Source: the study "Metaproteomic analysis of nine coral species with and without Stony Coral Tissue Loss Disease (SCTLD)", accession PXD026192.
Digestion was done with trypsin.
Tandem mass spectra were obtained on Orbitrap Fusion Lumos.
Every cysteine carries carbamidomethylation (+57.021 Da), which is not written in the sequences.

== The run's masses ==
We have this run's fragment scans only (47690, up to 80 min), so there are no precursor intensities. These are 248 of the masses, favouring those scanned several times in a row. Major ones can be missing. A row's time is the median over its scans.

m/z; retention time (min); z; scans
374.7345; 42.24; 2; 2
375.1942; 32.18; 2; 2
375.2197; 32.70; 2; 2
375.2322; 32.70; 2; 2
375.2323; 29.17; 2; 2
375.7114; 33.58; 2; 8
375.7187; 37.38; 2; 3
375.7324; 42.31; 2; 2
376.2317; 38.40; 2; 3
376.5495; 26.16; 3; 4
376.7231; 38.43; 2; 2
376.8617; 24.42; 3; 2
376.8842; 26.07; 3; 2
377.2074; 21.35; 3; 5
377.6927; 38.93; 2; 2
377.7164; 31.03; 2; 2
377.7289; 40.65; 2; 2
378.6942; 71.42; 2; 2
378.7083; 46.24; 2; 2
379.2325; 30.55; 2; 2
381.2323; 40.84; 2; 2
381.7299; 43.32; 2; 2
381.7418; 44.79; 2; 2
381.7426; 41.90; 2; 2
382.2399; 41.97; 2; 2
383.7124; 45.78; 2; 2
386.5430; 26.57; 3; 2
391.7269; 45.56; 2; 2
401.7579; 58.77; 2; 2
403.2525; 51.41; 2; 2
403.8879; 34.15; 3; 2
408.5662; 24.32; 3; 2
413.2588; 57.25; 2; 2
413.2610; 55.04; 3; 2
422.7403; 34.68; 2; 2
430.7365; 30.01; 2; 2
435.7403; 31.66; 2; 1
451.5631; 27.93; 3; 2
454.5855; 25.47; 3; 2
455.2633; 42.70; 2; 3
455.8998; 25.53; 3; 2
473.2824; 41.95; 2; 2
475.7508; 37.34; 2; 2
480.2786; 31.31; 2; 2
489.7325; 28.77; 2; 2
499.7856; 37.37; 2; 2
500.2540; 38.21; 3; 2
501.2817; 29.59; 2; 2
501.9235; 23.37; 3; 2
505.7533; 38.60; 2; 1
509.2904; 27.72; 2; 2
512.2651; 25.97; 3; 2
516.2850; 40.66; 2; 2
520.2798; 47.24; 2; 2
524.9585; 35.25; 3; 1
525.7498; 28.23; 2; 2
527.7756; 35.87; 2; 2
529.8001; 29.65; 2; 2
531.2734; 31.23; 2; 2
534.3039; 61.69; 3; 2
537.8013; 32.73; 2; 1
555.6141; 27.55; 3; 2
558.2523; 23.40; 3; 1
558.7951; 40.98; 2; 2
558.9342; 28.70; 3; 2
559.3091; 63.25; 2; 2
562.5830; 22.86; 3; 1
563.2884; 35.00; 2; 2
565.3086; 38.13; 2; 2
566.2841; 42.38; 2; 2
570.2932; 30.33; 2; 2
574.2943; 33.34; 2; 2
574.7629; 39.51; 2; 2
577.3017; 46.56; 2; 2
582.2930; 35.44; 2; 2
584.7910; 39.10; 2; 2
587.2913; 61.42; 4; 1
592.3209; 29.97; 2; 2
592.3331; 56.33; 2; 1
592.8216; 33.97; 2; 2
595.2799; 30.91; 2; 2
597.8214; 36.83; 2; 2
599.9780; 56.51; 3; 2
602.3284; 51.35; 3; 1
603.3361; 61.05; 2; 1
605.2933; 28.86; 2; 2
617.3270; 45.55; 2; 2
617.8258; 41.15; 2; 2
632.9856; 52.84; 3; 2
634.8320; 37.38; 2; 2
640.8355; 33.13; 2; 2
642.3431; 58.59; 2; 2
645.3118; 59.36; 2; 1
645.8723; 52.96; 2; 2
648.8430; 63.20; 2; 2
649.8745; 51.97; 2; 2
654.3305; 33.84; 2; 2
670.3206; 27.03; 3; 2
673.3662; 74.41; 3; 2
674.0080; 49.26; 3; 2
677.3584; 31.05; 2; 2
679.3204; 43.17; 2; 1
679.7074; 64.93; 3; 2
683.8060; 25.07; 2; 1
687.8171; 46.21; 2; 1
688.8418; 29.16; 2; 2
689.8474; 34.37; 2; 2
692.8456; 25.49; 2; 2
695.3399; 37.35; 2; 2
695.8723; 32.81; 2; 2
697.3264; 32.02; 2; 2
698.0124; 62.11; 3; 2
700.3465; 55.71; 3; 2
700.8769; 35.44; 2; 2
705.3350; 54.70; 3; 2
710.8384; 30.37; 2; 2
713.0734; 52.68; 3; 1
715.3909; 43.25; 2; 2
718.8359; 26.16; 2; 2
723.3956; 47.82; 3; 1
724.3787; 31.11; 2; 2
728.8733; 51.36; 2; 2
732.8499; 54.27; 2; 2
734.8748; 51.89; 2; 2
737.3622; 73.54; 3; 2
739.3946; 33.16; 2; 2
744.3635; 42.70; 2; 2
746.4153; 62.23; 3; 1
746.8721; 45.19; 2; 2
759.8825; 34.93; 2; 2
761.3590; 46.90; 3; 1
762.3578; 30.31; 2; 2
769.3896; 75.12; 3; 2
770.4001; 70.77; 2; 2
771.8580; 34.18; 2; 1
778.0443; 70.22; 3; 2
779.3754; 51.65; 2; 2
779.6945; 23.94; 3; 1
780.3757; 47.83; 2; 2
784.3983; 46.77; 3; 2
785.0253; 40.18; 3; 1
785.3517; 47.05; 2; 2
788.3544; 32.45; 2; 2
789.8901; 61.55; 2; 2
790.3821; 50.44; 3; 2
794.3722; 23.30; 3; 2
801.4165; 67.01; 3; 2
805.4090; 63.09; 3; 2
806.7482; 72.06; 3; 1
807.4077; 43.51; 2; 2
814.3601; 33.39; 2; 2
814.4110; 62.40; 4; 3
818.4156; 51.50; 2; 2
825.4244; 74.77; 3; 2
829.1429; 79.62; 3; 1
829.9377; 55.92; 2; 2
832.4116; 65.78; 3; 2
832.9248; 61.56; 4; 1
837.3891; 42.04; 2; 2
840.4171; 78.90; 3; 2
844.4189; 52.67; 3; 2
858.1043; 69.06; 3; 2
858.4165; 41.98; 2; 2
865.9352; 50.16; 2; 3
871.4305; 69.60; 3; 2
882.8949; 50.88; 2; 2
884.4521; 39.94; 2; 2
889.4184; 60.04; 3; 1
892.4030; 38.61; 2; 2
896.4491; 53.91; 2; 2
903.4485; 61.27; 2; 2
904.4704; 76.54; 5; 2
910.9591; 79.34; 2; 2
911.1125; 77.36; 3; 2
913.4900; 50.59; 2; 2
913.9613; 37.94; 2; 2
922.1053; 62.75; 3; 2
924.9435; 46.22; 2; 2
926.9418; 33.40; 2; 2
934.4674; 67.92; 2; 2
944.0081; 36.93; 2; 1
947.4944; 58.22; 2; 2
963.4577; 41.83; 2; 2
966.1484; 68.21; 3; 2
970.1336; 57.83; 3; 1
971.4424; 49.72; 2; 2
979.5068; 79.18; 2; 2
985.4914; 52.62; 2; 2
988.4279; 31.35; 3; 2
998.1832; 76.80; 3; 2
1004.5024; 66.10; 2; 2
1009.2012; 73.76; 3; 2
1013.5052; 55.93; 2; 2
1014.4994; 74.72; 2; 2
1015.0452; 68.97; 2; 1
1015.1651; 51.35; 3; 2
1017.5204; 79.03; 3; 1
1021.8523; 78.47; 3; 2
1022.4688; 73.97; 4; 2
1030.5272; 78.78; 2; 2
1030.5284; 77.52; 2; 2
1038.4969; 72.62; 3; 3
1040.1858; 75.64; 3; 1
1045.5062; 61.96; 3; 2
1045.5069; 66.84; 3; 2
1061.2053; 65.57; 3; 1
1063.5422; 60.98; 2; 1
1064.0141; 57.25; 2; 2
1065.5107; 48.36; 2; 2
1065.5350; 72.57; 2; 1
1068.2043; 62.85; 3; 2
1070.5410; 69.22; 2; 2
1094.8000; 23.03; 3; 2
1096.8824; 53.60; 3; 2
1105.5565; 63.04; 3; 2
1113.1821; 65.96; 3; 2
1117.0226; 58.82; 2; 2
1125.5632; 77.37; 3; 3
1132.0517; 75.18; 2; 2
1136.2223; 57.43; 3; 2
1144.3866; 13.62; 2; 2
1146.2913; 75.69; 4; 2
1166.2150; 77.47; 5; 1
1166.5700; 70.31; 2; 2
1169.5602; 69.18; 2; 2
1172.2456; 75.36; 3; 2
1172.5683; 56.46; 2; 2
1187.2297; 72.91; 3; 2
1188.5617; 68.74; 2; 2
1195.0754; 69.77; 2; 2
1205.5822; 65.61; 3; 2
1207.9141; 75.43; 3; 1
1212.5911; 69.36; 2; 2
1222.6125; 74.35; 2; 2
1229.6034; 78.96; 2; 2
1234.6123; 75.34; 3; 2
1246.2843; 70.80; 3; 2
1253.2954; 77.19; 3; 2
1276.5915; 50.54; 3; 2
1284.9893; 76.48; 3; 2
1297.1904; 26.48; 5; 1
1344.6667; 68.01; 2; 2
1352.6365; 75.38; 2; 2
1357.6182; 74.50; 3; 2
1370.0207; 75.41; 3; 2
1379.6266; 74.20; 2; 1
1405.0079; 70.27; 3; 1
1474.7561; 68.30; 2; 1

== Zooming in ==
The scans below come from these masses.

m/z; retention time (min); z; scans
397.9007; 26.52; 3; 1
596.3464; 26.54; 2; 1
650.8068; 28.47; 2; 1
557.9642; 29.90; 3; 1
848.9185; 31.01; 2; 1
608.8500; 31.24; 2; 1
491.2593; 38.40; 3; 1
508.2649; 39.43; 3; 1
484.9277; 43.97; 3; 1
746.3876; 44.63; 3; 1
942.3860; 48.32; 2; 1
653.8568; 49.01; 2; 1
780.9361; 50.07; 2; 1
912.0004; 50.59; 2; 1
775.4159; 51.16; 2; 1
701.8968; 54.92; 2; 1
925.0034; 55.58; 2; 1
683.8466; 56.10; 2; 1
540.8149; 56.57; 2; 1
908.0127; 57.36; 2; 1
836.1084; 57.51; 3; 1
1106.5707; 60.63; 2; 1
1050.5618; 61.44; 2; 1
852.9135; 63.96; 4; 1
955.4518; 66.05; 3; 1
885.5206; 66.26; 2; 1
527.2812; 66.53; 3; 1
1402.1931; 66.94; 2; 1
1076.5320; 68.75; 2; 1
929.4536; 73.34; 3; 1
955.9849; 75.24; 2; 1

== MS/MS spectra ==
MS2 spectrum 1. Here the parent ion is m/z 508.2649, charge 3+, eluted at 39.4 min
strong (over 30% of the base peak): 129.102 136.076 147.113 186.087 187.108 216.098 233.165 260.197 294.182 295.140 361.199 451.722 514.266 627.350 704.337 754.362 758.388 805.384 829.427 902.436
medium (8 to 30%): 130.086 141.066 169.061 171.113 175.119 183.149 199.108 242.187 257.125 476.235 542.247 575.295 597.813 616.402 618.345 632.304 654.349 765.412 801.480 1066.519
Ranking:
1) SQIKDWFDKDLK | good
Peak identities: 129.102 y1-H2O | 130.086 y1-NH3 | 147.113 y1 | 216.098 b2 | 242.187 y2-H2O | 260.197 y2 | 597.813 y9++ | 618.345 y5 | 632.304 b10++ | 654.349 y10++ | 758.388 b6 | 765.412 y6 | 1066.519 y8

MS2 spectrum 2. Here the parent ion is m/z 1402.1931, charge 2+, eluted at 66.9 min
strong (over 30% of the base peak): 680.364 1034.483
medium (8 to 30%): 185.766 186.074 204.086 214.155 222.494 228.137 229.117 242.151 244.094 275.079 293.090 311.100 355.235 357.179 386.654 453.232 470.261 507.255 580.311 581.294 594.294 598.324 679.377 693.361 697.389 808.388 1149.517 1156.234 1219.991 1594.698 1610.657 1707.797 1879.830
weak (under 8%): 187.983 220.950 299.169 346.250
Ranking:
1) QLIDQVVQTALSETQDPEDVSCTVK | firm
Peak identities: 214.155 a2 | 228.137 int(QV) | 229.117 int(ID) | 242.151 b2 | 244.094 int(DQ) | 355.235 b3 | 357.179 int(IDQ) | 453.232 b4-NH3 | 470.261 b4 | 507.255 y4 | 580.311 b5-H2O | 581.294 b5-NH3 | 594.294 y5 | 598.324 b5 | 679.377 b6-H2O | 680.364 b6-NH3 | 693.361 y6 | 697.389 b6 | 808.388 y7 | 1034.483 y9 | 1149.517 y10 | 1594.698 y14 | 1707.797 y15

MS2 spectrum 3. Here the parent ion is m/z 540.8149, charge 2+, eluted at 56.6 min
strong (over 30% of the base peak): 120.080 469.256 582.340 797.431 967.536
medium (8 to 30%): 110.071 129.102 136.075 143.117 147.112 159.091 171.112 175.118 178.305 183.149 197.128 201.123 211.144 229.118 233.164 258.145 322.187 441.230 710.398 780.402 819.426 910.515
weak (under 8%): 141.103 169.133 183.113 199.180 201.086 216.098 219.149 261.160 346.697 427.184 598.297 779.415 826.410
Ranking:
1) LGLSQIFFR | firm
Peak identities: 120.080 imm(F) | 143.117 a2 | 171.112 b2 | 175.118 y1 | 183.113 int(LS-H2O) | 201.123 int(LS) | 216.098 int(SQ) | 233.164 int(IF-CO) | 258.145 int(GLS) | 261.160 int(IF) | 322.187 y2 | 469.256 y3 | 582.340 y4 | 710.398 y5 | 779.415 y6-H2O | 780.402 y6-NH3 | 797.431 y6 | 910.515 y7 | 967.536 y8

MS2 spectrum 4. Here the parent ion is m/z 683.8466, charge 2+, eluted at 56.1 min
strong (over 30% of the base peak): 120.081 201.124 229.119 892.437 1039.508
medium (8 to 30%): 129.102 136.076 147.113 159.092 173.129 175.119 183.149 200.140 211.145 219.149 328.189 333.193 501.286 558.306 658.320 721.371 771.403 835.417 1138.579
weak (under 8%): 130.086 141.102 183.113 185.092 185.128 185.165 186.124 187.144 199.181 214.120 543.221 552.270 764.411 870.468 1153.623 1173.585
Ranking:
1) DIVFGNYGPAWK | firm
Peak identities: 120.081 imm(F) | 129.102 y1-H2O | 130.086 y1-NH3 | 136.076 imm(Y) | 147.113 y1 | 159.092 imm(W) | 201.124 a2 | 229.119 b2 | 328.189 b3 | 333.193 y2 | 501.286 y4 | 558.306 y5 | 721.371 y6 | 835.417 y7 | 892.437 y8 | 1039.508 y9 | 1138.579 y10

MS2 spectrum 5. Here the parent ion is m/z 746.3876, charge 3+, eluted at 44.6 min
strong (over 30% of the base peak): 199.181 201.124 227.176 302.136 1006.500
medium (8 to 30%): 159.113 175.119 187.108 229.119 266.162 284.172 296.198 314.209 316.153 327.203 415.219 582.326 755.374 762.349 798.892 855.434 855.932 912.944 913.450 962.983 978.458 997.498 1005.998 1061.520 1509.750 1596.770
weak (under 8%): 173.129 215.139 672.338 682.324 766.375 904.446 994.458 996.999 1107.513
Ranking:
1) ILDGQISASSEHSSSLAAIHGR via the M+1 peak | tentative
Peak identities: 175.119 y1 | 199.181 a2 | 227.176 b2 | 314.209 a3 | 755.374 y15++ | 798.892 y16++ | 855.434 y17++ | 855.932 y17++ iso1 | 1509.750 y15 | 1596.770 y16

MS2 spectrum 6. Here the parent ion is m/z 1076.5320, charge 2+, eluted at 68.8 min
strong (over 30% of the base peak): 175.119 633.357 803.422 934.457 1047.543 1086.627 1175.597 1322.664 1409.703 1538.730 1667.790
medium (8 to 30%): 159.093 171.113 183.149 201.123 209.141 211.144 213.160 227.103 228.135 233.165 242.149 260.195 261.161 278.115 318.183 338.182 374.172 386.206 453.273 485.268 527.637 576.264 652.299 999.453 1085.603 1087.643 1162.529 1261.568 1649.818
Ranking:
1) TGLNVEESFQLMMQQIQR | firm
Peak identities: 171.113 int(GL) | 175.119 y1 | 228.135 int(LN) | 242.149 int(QL) | 386.206 b4 | 485.268 b5 | 803.422 y6 | 934.457 y7 | 1047.543 y8 | 1175.597 y9 | 1322.664 y10 | 1409.703 y11 | 1538.730 y12 | 1667.790 y13

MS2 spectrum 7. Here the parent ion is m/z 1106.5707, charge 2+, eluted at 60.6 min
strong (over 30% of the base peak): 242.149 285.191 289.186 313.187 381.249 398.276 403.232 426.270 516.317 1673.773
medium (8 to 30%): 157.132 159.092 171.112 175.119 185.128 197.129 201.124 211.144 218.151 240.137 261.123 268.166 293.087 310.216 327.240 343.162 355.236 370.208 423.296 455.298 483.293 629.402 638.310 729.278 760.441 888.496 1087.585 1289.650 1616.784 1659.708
Ranking:
1) LGALALGPDDSDAQQMLLNAAK | firm
Peak identities: 157.132 int(AL-CO) | 171.112 b2 | 185.128 int(AL) | 201.124 y2-NH3 | 218.151 y2 | 242.149 b3 | 268.166 int(LGP) | 289.186 y3 | 313.187 int(GALA) | 327.240 a4 | 355.236 b4 | 370.208 int(LNAA) | 398.276 a5 | 403.232 y4 | 426.270 b5 | 516.317 y5 | 629.402 y6 | 760.441 y7 | 888.496 y8 | 1087.585 y10 | 1289.650 y12 | 1616.784 y15 | 1673.773 y16

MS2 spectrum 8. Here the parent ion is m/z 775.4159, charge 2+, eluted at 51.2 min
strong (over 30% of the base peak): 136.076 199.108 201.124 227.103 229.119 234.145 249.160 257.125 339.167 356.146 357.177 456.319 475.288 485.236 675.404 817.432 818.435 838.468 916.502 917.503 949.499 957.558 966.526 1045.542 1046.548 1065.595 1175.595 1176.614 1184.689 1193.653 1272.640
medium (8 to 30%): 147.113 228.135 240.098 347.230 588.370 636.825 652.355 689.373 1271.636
Ranking:
1) FAM[Oxidation]GGLTESLAPVLK | good
Peak identities: 147.113 y1 | 456.319 y4 | 957.558 y9 | 1184.689 y12 | 1272.640 b13-H2O
Likely also present: YLPEEVGAWTAGVR [z=2] - 689.373 y6 | 817.432 y8 | 916.502 y9 | 1045.542 y10 | 1271.636 y12

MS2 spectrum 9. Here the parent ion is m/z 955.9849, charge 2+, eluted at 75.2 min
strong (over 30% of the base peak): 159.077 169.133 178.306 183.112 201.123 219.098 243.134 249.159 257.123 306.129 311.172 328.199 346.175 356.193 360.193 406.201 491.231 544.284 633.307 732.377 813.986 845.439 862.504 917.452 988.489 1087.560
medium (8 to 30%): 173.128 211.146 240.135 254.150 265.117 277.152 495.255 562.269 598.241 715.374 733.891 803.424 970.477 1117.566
Ranking:
1) VGAGAPVYMAAVLEYLSAE | good
Peak identities: 219.098 y2 | 257.123 int(GAGA) | 306.129 y3 | 328.199 a5 | 356.193 b5 | 360.193 int(PVY) | 491.231 int(PVYM) | 562.269 int(PVYMA) | 633.307 int(PVYMAA) | 715.374 b8 | 917.452 b10 | 970.477 b11-H2O | 988.489 b11 | 1087.560 b12

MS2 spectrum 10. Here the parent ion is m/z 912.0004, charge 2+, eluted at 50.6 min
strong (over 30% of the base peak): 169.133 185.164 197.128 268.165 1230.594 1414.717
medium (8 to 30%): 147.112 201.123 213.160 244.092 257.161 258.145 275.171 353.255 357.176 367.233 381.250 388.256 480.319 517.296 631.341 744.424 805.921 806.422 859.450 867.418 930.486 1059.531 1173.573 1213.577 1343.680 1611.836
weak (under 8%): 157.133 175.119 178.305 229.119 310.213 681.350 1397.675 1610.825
Ranking: no reliable match

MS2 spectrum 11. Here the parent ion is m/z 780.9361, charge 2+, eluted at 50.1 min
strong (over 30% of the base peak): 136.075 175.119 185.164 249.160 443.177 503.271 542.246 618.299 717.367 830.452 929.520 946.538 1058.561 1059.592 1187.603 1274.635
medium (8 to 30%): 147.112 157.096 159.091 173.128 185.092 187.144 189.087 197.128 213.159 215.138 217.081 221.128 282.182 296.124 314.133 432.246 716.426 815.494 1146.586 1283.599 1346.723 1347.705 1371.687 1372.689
Ranking:
1) ITSEALMVTQQLVK | good
Peak identities: 147.112 y1 | 187.144 a2 | 197.128 b2-H2O | 215.138 b2 | 716.426 y6 | 815.494 y7 | 946.538 y8 | 1346.723 y12

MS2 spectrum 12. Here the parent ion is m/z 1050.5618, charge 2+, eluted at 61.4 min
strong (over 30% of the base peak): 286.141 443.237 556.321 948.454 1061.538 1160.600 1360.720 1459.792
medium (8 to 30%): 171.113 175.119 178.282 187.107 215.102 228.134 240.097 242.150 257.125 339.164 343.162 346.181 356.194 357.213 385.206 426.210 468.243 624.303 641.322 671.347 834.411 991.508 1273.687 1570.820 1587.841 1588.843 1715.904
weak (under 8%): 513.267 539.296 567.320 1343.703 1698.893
Ranking:
1) GIDVQQVSLVINYDLPGNR | firm
Peak identities: 171.113 b2 | 175.119 y1 | 187.107 int(VS) | 215.102 int(DV) | 228.134 int(VQ) | 257.125 int(QQ) | 286.141 b3 | 343.162 int(DVQ) | 346.181 y3 | 356.194 int(VQQ) | 357.213 a4 | 385.206 b4 | 426.210 y4-NH3 | 443.237 y4 | 513.267 b5 | 539.296 y5-NH3 | 556.321 y5 | 624.303 b6-NH3 | 641.322 b6 | 671.347 y6 | 834.411 y7 | 948.454 y8 | 1061.538 y9 | 1160.600 y10 | 1273.687 y11 | 1343.703 y12-NH3 | 1360.720 y12 | 1459.792 y13 | 1570.820 y14-NH3 | 1587.841 y14 | 1588.843 y14 iso1 | 1698.893 y15-NH3 | 1715.904 y15

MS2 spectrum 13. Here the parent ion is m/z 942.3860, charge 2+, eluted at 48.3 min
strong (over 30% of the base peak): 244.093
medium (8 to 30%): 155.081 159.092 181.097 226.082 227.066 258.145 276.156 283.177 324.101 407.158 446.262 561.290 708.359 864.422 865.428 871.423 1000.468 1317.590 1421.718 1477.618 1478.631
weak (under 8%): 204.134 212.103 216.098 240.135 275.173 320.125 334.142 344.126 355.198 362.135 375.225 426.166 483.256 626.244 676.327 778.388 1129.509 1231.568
Ranking:
1) DQYCSTEQ[Deamidated]YFDAVEK | firm
Peak identities: 216.098 a2 | 226.082 b2-H2O | 227.066 b2-NH3 | 244.093 b2 | 258.145 y2-H2O | 276.156 y2 | 324.101 int(YC) | 334.142 int(FDA) | 375.225 y3 | 407.158 b3 | 426.166 int(YFD) | 446.262 y4 | 561.290 y5 | 708.359 y6 | 871.423 y7 | 1000.468 y8 | 1129.509 y9 | 1317.590 y11 | 1477.618 y12 | 1478.631 y12 iso1

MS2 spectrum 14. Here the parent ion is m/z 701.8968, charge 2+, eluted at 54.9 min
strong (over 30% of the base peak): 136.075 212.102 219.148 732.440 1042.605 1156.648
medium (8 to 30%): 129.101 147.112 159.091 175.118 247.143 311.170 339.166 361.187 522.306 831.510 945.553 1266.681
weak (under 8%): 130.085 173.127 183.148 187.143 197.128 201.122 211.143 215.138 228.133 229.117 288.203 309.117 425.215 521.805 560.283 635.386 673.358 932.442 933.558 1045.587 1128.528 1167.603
Ranking:
1) FVNPNVPISFLR | firm
Peak identities: 173.127 int(IS-CO) | 175.118 y1 | 183.148 int(PI-CO) | 197.128 int(VP) | 201.122 int(IS) | 211.143 int(PI) | 212.102 int(NP) | 219.148 a2 | 247.143 b2 | 288.203 y2 | 311.170 int(VNP) | 361.187 b3 | 425.215 int(VNPN) | 521.805 y9++ | 522.306 y4 | 635.386 y5 | 732.440 y6 | 831.510 y7 | 945.553 y8 | 1042.605 y9 | 1156.648 y10

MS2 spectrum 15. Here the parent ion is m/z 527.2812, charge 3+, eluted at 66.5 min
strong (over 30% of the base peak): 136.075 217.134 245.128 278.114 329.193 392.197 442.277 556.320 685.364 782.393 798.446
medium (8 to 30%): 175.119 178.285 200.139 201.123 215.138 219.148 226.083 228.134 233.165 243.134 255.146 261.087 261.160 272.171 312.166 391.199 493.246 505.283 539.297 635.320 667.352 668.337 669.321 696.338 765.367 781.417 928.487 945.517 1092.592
Ranking:
1) YNLPFFLENLGPR | firm
Peak identities: 136.075 imm(Y) | 175.119 y1 | 200.139 int(NL-CO) | 215.138 int(LE-CO) | 217.134 int(PF-CO) | 228.134 int(NL) | 233.165 int(FL-CO) | 243.134 int(LE) | 245.128 int(PF) | 255.146 y2-NH3 | 261.087 b2-NH3 | 261.160 int(FL) | 272.171 y2 | 278.114 b2 | 312.166 y3-NH3 | 329.193 y3 | 391.199 b3 | 392.197 int(PFF) | 442.277 y4 | 505.283 int(LPFF) | 539.297 y5-NH3 | 556.320 y5 | 635.320 b5 | 667.352 y6-H2O | 668.337 y6-NH3 | 685.364 y6 | 765.367 b6-NH3 | 781.417 y7-NH3 | 782.393 b6 | 798.446 y7 | 928.487 y8-NH3 | 945.517 y8 | 1092.592 y9

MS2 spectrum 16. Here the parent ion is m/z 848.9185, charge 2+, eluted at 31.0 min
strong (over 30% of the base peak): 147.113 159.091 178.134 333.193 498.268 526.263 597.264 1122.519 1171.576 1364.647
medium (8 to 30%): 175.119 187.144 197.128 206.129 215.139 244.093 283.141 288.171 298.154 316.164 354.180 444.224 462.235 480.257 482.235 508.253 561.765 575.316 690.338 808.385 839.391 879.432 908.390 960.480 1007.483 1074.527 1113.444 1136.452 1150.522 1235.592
Ranking:
1) LTSSHPNAAQDIEWK | firm
Peak identities: 147.113 y1 | 159.091 imm(W) | 187.144 a2 | 197.128 b2-H2O | 215.139 b2 | 244.093 int(QD) | 283.141 int(PNA) | 316.164 y2-NH3 | 333.193 y2 | 354.180 int(PNAA) | 444.224 y3-H2O | 462.235 y3 | 482.235 int(PNAAQ) | 498.268 a5 | 508.253 b5-H2O | 526.263 b5 | 561.765 b11++ | 575.316 y4 | 597.264 int(PNAAQD) | 690.338 y5 | 879.432 b9 | 960.480 y8 | 1007.483 b10 | 1074.527 y9 | 1122.519 b11 | 1171.576 y10 | 1235.592 b12 | 1364.647 b13

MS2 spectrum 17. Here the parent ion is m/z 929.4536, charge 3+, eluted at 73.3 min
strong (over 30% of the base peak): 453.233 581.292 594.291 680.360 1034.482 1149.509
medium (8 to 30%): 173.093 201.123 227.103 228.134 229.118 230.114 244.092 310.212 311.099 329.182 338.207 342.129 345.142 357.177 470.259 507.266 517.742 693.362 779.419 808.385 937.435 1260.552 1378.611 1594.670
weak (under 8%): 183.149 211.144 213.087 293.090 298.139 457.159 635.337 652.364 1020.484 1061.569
Against scan 2, this peptide measures about 17.03 Da lighter. The peaks in common include that scan's y5, y6, y7, y9, y10 and y14. Shifted by that mass: that scan's b3 to 338.207, b4 to 453.233, b5 to 581.292, b6 to 680.360.
Ranking:
1) [Gln->pyro-Glu]-QLIDQVVQTALSETQDPEDVSCTVK | firm
Peak identities: 173.093 int(TA) | 201.123 int(LS) | 213.087 int(DP) | 227.103 int(PE) | 228.134 int(QV) | 229.118 int(ID) | 230.114 int(QT) | 244.092 int(DQ) | 310.212 a3 | 329.182 int(VQT) | 338.207 b3 | 342.129 int(DPE) | 345.142 int(TQD) | 357.177 int(IDQ) | 453.233 b4 | 457.159 int(DPED) | 470.259 int(LIDQ) | 517.742 y9++ | 581.292 b5 | 594.291 y5 | 652.364 a6 | 680.360 b6 | 693.362 y6 | 779.419 b7 | 808.385 y7 | 937.435 y8 | 1034.482 y9 | 1061.569 b10-H2O | 1149.509 y10 | 1260.552 y11-NH3 | 1378.611 y12 | 1594.670 y14

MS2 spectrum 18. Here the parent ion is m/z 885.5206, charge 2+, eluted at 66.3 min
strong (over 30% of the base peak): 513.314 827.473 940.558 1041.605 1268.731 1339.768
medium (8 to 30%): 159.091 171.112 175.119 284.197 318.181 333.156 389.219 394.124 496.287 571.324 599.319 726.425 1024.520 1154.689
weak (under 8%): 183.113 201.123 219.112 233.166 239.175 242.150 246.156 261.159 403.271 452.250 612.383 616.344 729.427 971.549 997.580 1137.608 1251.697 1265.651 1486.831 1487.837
Ranking:
1) IGLFANITLTNVPGLAR | firm
Peak identities: 171.112 b2 | 175.119 y1 | 219.112 int(FA) | 233.166 int(LF-CO) | 242.150 int(GLA) | 246.156 y2 | 261.159 int(LF) | 284.197 b3 | 318.181 int(GLF) | 333.156 int(FAN) | 389.219 int(GLFA) | 496.287 y5-NH3 | 513.314 y5 | 599.319 b6-NH3 | 612.383 y6 | 616.344 b6 | 726.425 y7 | 729.427 b7 | 827.473 y8 | 940.558 y9 | 1041.605 y10 | 1154.689 y11 | 1251.697 y12-NH3 | 1268.731 y12 | 1339.768 y13 | 1486.831 y14 | 1487.837 y14 iso1

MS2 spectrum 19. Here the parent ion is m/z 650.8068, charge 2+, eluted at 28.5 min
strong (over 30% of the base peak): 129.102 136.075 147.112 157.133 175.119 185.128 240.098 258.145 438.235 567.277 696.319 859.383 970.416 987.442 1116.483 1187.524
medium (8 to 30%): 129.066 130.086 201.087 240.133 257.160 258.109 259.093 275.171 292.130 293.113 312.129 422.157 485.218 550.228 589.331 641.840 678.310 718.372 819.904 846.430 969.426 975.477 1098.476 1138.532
Ranking:
1) LAEQYEEYQK | firm
Peak identities: 129.102 y1-H2O | 130.086 y1-NH3 | 136.075 imm(Y) | 147.112 y1 | 157.133 a2 | 185.128 b2 | 201.087 int(AE) | 240.098 int(EQ-H2O) | 257.160 y2-H2O | 258.109 int(EQ) | 258.145 y2-NH3 | 259.093 int(EE) | 275.171 y2 | 292.130 int(QY) | 293.113 int(YE) | 422.157 int(YEE) | 438.235 y3 | 485.218 y7-H2O++ | 550.228 y8-NH3++ | 567.277 y4 | 678.310 y5-H2O | 696.319 y5 | 859.383 y6 | 969.426 y7-H2O | 970.416 y7-NH3 | 987.442 y7 | 1098.476 y8-H2O | 1116.483 y8 | 1187.524 y9

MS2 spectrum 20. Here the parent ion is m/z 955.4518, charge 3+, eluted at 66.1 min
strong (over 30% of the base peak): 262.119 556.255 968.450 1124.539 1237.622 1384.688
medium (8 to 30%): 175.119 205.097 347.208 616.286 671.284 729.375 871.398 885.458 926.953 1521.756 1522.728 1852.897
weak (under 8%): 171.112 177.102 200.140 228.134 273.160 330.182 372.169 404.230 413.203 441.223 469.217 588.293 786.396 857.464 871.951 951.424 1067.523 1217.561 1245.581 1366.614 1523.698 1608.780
Ranking:
1) FGGLGSGSDYAPFSHFIGVPSIDMSYR | firm
Peak identities: 171.112 int(GL) | 175.119 y1 | 177.102 a2 | 205.097 b2 | 228.134 int(GGL) | 262.119 b3 | 372.169 int(FSH) | 413.203 int(PSID) | 469.217 int(PFSH) | 556.255 y4 | 616.286 int(PFSHF) | 671.284 y5 | 729.375 int(PFSHFI) | 871.398 y7 | 926.953 y16++ | 951.424 y8-NH3 | 968.450 y8 | 1067.523 y9 | 1124.539 y10 | 1237.622 y11 | 1245.581 y23++ | 1384.688 y12 | 1521.756 y13 | 1608.780 y14 | 1852.897 y16

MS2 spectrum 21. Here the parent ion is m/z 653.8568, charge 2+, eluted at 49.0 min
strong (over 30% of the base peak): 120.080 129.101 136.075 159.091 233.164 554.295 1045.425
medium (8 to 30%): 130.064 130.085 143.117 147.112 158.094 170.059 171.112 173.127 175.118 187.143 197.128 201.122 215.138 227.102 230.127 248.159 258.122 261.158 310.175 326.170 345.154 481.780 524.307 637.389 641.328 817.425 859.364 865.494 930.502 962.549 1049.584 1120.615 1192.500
Ranking:
1) WASPEVILYTK | firm
Peak identities: 129.101 y1-H2O | 130.085 y1-NH3 | 136.075 imm(Y) | 147.112 y1 | 159.091 imm(W) | 230.127 a2 | 248.159 y2 | 258.122 b2 | 326.170 int(PEV) | 345.154 b3 | 481.780 y8++ | 524.307 y4 | 637.389 y5 | 865.494 y7 | 962.549 y8 | 1049.584 y9 | 1120.615 y10

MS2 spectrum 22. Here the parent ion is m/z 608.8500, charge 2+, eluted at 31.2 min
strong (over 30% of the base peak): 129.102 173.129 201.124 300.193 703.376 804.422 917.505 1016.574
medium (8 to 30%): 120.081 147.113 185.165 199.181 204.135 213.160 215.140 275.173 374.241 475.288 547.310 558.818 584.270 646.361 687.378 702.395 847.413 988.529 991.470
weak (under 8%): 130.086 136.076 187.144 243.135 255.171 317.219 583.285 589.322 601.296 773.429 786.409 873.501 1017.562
Ranking:
1) TVVITGGNTGIGK | firm
Peak identities: 129.102 y1-H2O | 130.086 y1-NH3 | 147.113 y1 | 173.129 a2 | 185.165 int(VI-CO) | 187.144 int(IT-CO) | 201.124 b2 | 204.135 y2 | 213.160 int(VI) | 215.140 int(IT) | 300.193 b3 | 317.219 y3 | 374.241 y4 | 475.288 y5 | 703.376 y8 | 786.409 y9-H2O | 804.422 y9 | 917.505 y10 | 1016.574 y11

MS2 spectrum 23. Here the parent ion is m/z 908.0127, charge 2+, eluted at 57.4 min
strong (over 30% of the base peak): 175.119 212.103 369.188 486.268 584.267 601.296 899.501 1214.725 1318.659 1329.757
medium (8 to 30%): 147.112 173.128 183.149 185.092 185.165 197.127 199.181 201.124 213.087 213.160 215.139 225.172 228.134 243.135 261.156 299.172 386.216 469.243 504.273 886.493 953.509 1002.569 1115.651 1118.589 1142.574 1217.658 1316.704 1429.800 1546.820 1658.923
Ranking:
1) RITDDVIASFVVLPNR | firm
Peak identities: 175.119 y1 | 185.165 int(VI-CO) | 197.127 int(IT-H2O) | 212.103 int(PN) | 213.160 int(VI) | 215.139 int(IT) | 369.188 y3-NH3 | 386.216 y3 | 469.243 b4-NH3 | 486.268 b4 | 584.267 b5-NH3 | 601.296 b5 | 899.501 precursor-NH3++ | 953.509 b9-H2O | 1002.569 y9 | 1115.651 y10 | 1118.589 b10 | 1214.725 y11 | 1217.658 b11 | 1316.704 b12 | 1329.757 y12 | 1429.800 b13 | 1658.923 y15

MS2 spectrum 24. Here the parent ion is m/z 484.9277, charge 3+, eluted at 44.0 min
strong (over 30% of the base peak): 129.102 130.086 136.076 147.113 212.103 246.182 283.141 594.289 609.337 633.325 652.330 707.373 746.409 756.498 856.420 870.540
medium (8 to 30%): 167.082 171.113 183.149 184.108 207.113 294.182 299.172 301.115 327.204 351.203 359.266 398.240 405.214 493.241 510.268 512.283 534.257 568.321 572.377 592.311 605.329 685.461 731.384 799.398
Ranking:
1) KFEEVLLGDQFK | firm
Peak identities: 129.102 y1-H2O | 130.086 y1-NH3 | 147.113 y1 | 294.182 y2 | 301.115 int(GDQ) | 405.214 b3 | 534.257 b4 | 594.289 y5 | 605.329 a5 | 633.325 b5 | 707.373 y6 | 746.409 b6

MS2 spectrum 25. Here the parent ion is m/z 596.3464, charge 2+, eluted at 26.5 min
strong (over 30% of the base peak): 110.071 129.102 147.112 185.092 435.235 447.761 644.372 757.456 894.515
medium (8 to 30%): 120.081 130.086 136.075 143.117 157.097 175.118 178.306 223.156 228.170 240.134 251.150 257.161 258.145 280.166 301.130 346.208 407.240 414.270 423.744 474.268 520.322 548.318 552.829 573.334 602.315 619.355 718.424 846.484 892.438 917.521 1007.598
Ranking:
1) SPLHIAVQAQK | firm
Peak identities: 110.071 imm(H) | 129.102 y1-H2O | 130.086 y1-NH3 | 147.112 y1 | 157.097 a2 | 185.092 b2 | 223.156 int(LH-CO) | 251.150 int(LH) | 257.161 y2-H2O | 258.145 y2-NH3 | 280.166 b3-H2O | 346.208 y3 | 407.240 a4 | 423.744 b8++ | 435.235 b4 | 447.761 y8++ | 474.268 y4 | 520.322 a5 | 548.318 b5 | 552.829 y10++ | 573.334 y5 | 619.355 b6 | 644.372 y6 | 718.424 b7 | 757.456 y7 | 846.484 b8 | 894.515 y8 | 917.521 b9 | 1007.598 y9

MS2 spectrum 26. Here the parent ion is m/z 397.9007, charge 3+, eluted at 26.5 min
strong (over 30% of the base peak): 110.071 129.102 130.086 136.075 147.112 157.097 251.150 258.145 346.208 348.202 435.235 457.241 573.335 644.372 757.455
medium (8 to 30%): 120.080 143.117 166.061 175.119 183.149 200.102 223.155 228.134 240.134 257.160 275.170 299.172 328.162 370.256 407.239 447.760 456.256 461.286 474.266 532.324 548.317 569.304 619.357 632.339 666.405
The same neutral mass as scan 25, at another charge and at about the same time. Recurring here: that scan's b6, y1, y3, y4, y5, y6, y7 and y8++.
Ranking:
1) SPLHIAVQAQK | firm
Peak identities: 110.071 imm(H) | 129.102 y1-H2O | 130.086 y1-NH3 | 147.112 y1 | 157.097 a2 | 200.102 int(QA) | 223.155 int(LH-CO) | 228.134 int(VQ) | 251.150 int(LH) | 257.160 y2-H2O | 258.145 y2-NH3 | 275.170 y2 | 299.172 int(AVQ) | 328.162 int(QAQ) | 346.208 y3 | 348.202 int(PLH) | 407.239 a4 | 435.235 b4 | 447.760 y8++ | 456.256 y4-H2O | 457.241 y4-NH3 | 461.286 int(PLHI) | 474.266 y4 | 532.324 int(PLHIA) | 548.317 b5 | 573.335 y5 | 619.357 b6 | 644.372 y6 | 757.455 y7

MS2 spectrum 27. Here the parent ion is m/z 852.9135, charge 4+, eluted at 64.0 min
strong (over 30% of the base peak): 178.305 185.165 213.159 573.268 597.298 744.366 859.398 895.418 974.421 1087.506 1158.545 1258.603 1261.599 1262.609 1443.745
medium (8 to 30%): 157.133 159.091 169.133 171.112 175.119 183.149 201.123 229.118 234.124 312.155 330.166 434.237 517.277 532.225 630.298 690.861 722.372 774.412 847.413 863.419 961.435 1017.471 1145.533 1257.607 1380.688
Ranking:
1) LVMPGGIDTHTHMQLPFMGTVAVDDFYTGTR via the M+1 peak | good
Peak identities: 175.119 y1 | 185.165 a2 | 213.159 b2 | 312.155 int(IDT-H2O) | 330.166 int(IDT) | 434.237 y4 | 597.298 y5 | 744.366 y6 | 859.398 y7 | 974.421 y8 | 1262.609 y22++

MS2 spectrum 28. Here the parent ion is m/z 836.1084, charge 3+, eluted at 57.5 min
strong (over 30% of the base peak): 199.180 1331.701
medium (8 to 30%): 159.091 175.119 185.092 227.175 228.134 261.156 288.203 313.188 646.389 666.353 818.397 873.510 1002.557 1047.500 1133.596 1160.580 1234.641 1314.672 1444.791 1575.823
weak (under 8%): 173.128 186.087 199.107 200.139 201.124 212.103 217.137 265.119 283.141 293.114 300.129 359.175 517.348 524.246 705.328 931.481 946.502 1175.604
Ranking:
1) ILYEGQNIMIPTMENLEVTK[Methyl]R | fair
2) ILYEGQNIMIPTMENLE[Methyl]VTKR | speculative
Peak identities, assuming the first: 173.128 int(VT-CO) | 175.119 y1 | 186.087 int(GQ) | 199.107 int(PT) | 199.180 a2 | 200.139 int(NI-CO) | 201.124 int(VT) | 227.175 b2 | 228.134 int(NI) | 265.119 int(YE-CO) | 293.114 int(YE) | 300.129 int(GQN) | 359.175 int(NIM) | 517.348 y4 | 646.389 y5 | 666.353 y11++ | 818.397 b7 | 873.510 y7 | 931.481 b8 | 1002.557 y8 | 1133.596 y9 | 1175.604 b10 | 1234.641 y10 | 1314.672 y11-NH3 | 1331.701 y11 | 1444.791 y12 | 1575.823 y13

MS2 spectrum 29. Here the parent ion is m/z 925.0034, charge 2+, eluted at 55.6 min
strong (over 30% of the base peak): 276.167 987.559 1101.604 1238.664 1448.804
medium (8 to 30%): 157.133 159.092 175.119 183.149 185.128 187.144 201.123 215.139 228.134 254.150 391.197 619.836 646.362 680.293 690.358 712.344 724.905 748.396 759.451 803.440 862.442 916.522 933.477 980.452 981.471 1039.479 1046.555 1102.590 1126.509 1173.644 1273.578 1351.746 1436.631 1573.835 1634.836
Ranking:
1) VTGE[Methyl]PLHNAIIWLDTR | tentative
Peak identities: 157.133 int(AI-CO) | 159.092 imm(W) | 175.119 y1 | 185.128 int(AI) | 201.123 b2 | 276.167 y2 | 391.197 y3 | 619.836 y10++ | 646.362 int(PLHNAI) | 690.358 y5 | 724.905 y12++ | 748.396 b7 | 803.440 y6 | 862.442 b8 | 916.522 y7 | 933.477 b9 | 987.559 y8 | 1046.555 b10 | 1101.604 y9 | 1238.664 y10 | 1351.746 y11 | 1448.804 y12 | 1573.835 b14

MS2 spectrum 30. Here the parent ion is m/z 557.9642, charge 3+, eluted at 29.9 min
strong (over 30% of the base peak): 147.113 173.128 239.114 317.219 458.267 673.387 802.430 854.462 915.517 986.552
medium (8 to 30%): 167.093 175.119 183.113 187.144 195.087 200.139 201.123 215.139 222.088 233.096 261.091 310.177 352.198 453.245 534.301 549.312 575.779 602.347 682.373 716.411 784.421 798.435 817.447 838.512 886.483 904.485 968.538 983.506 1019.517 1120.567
Ranking: no peptide assigned

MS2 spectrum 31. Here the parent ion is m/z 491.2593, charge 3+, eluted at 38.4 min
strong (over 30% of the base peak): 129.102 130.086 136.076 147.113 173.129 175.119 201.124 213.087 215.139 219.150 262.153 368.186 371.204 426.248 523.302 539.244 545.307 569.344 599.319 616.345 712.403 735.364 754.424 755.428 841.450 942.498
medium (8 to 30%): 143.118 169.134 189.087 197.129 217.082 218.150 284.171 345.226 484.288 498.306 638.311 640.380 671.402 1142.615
Ranking:
1) LSESLTELDISHK | firm
Peak identities: 129.102 y1-H2O | 130.086 y1-NH3 | 147.113 y1 | 173.129 a2 | 201.124 b2 | 284.171 y2 | 371.204 y3 | 484.288 y4 | 599.319 y5 | 712.403 y6 | 841.450 y7 | 942.498 y8 | 1142.615 y10

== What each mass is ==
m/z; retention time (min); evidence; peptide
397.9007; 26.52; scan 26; SPLHIAVQAQK
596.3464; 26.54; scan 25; SPLHIAVQAQK
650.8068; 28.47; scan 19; LAEQYEEYQK
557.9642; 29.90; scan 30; unknown
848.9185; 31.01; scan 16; LTSSHPNAAQDIEWK
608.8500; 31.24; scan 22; TVVITGGNTGIGK
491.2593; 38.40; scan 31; LSESLTELDISHK
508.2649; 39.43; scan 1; SQIKDWFDKDLK
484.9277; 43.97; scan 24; KFEEVLLGDQFK
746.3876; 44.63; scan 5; ILDGQISASSEHSSSLAAIHGR via the M+1 peak (uncertain)
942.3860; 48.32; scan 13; DQYCSTEQ[Deamidated]YFDAVEK
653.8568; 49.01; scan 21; WASPEVILYTK
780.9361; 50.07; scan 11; ITSEALMVTQQLVK
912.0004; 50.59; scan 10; unknown
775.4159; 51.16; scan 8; FAM[Oxidation]GGLTESLAPVLK
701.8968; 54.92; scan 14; FVNPNVPISFLR
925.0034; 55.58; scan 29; VTGE[Methyl]PLHNAIIWLDTR (only a guess)
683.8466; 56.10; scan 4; DIVFGNYGPAWK
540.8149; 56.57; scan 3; LGLSQIFFR
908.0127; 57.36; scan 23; RITDDVIASFVVLPNR
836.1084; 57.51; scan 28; ILYEGQNIMIPTMENLEVTK[Methyl]R (site uncertain)
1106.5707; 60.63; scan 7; LGALALGPDDSDAQQMLLNAAK
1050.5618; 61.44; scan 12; GIDVQQVSLVINYDLPGNR
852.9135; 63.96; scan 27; LVMPGGIDTHTHMQLPFMGTVAVDDFYTGTR via the M+1 peak
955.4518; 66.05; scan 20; FGGLGSGSDYAPFSHFIGVPSIDMSYR
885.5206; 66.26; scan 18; IGLFANITLTNVPGLAR
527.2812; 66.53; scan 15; YNLPFFLENLGPR
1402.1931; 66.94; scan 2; QLIDQVVQTALSETQDPEDVSCTVK
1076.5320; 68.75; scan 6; TGLNVEESFQLMMQQIQR
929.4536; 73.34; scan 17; [Gln->pyro-Glu]-QLIDQVVQTALSETQDPEDVSCTVK
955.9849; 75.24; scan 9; VGAGAPVYMAAVLEYLSAE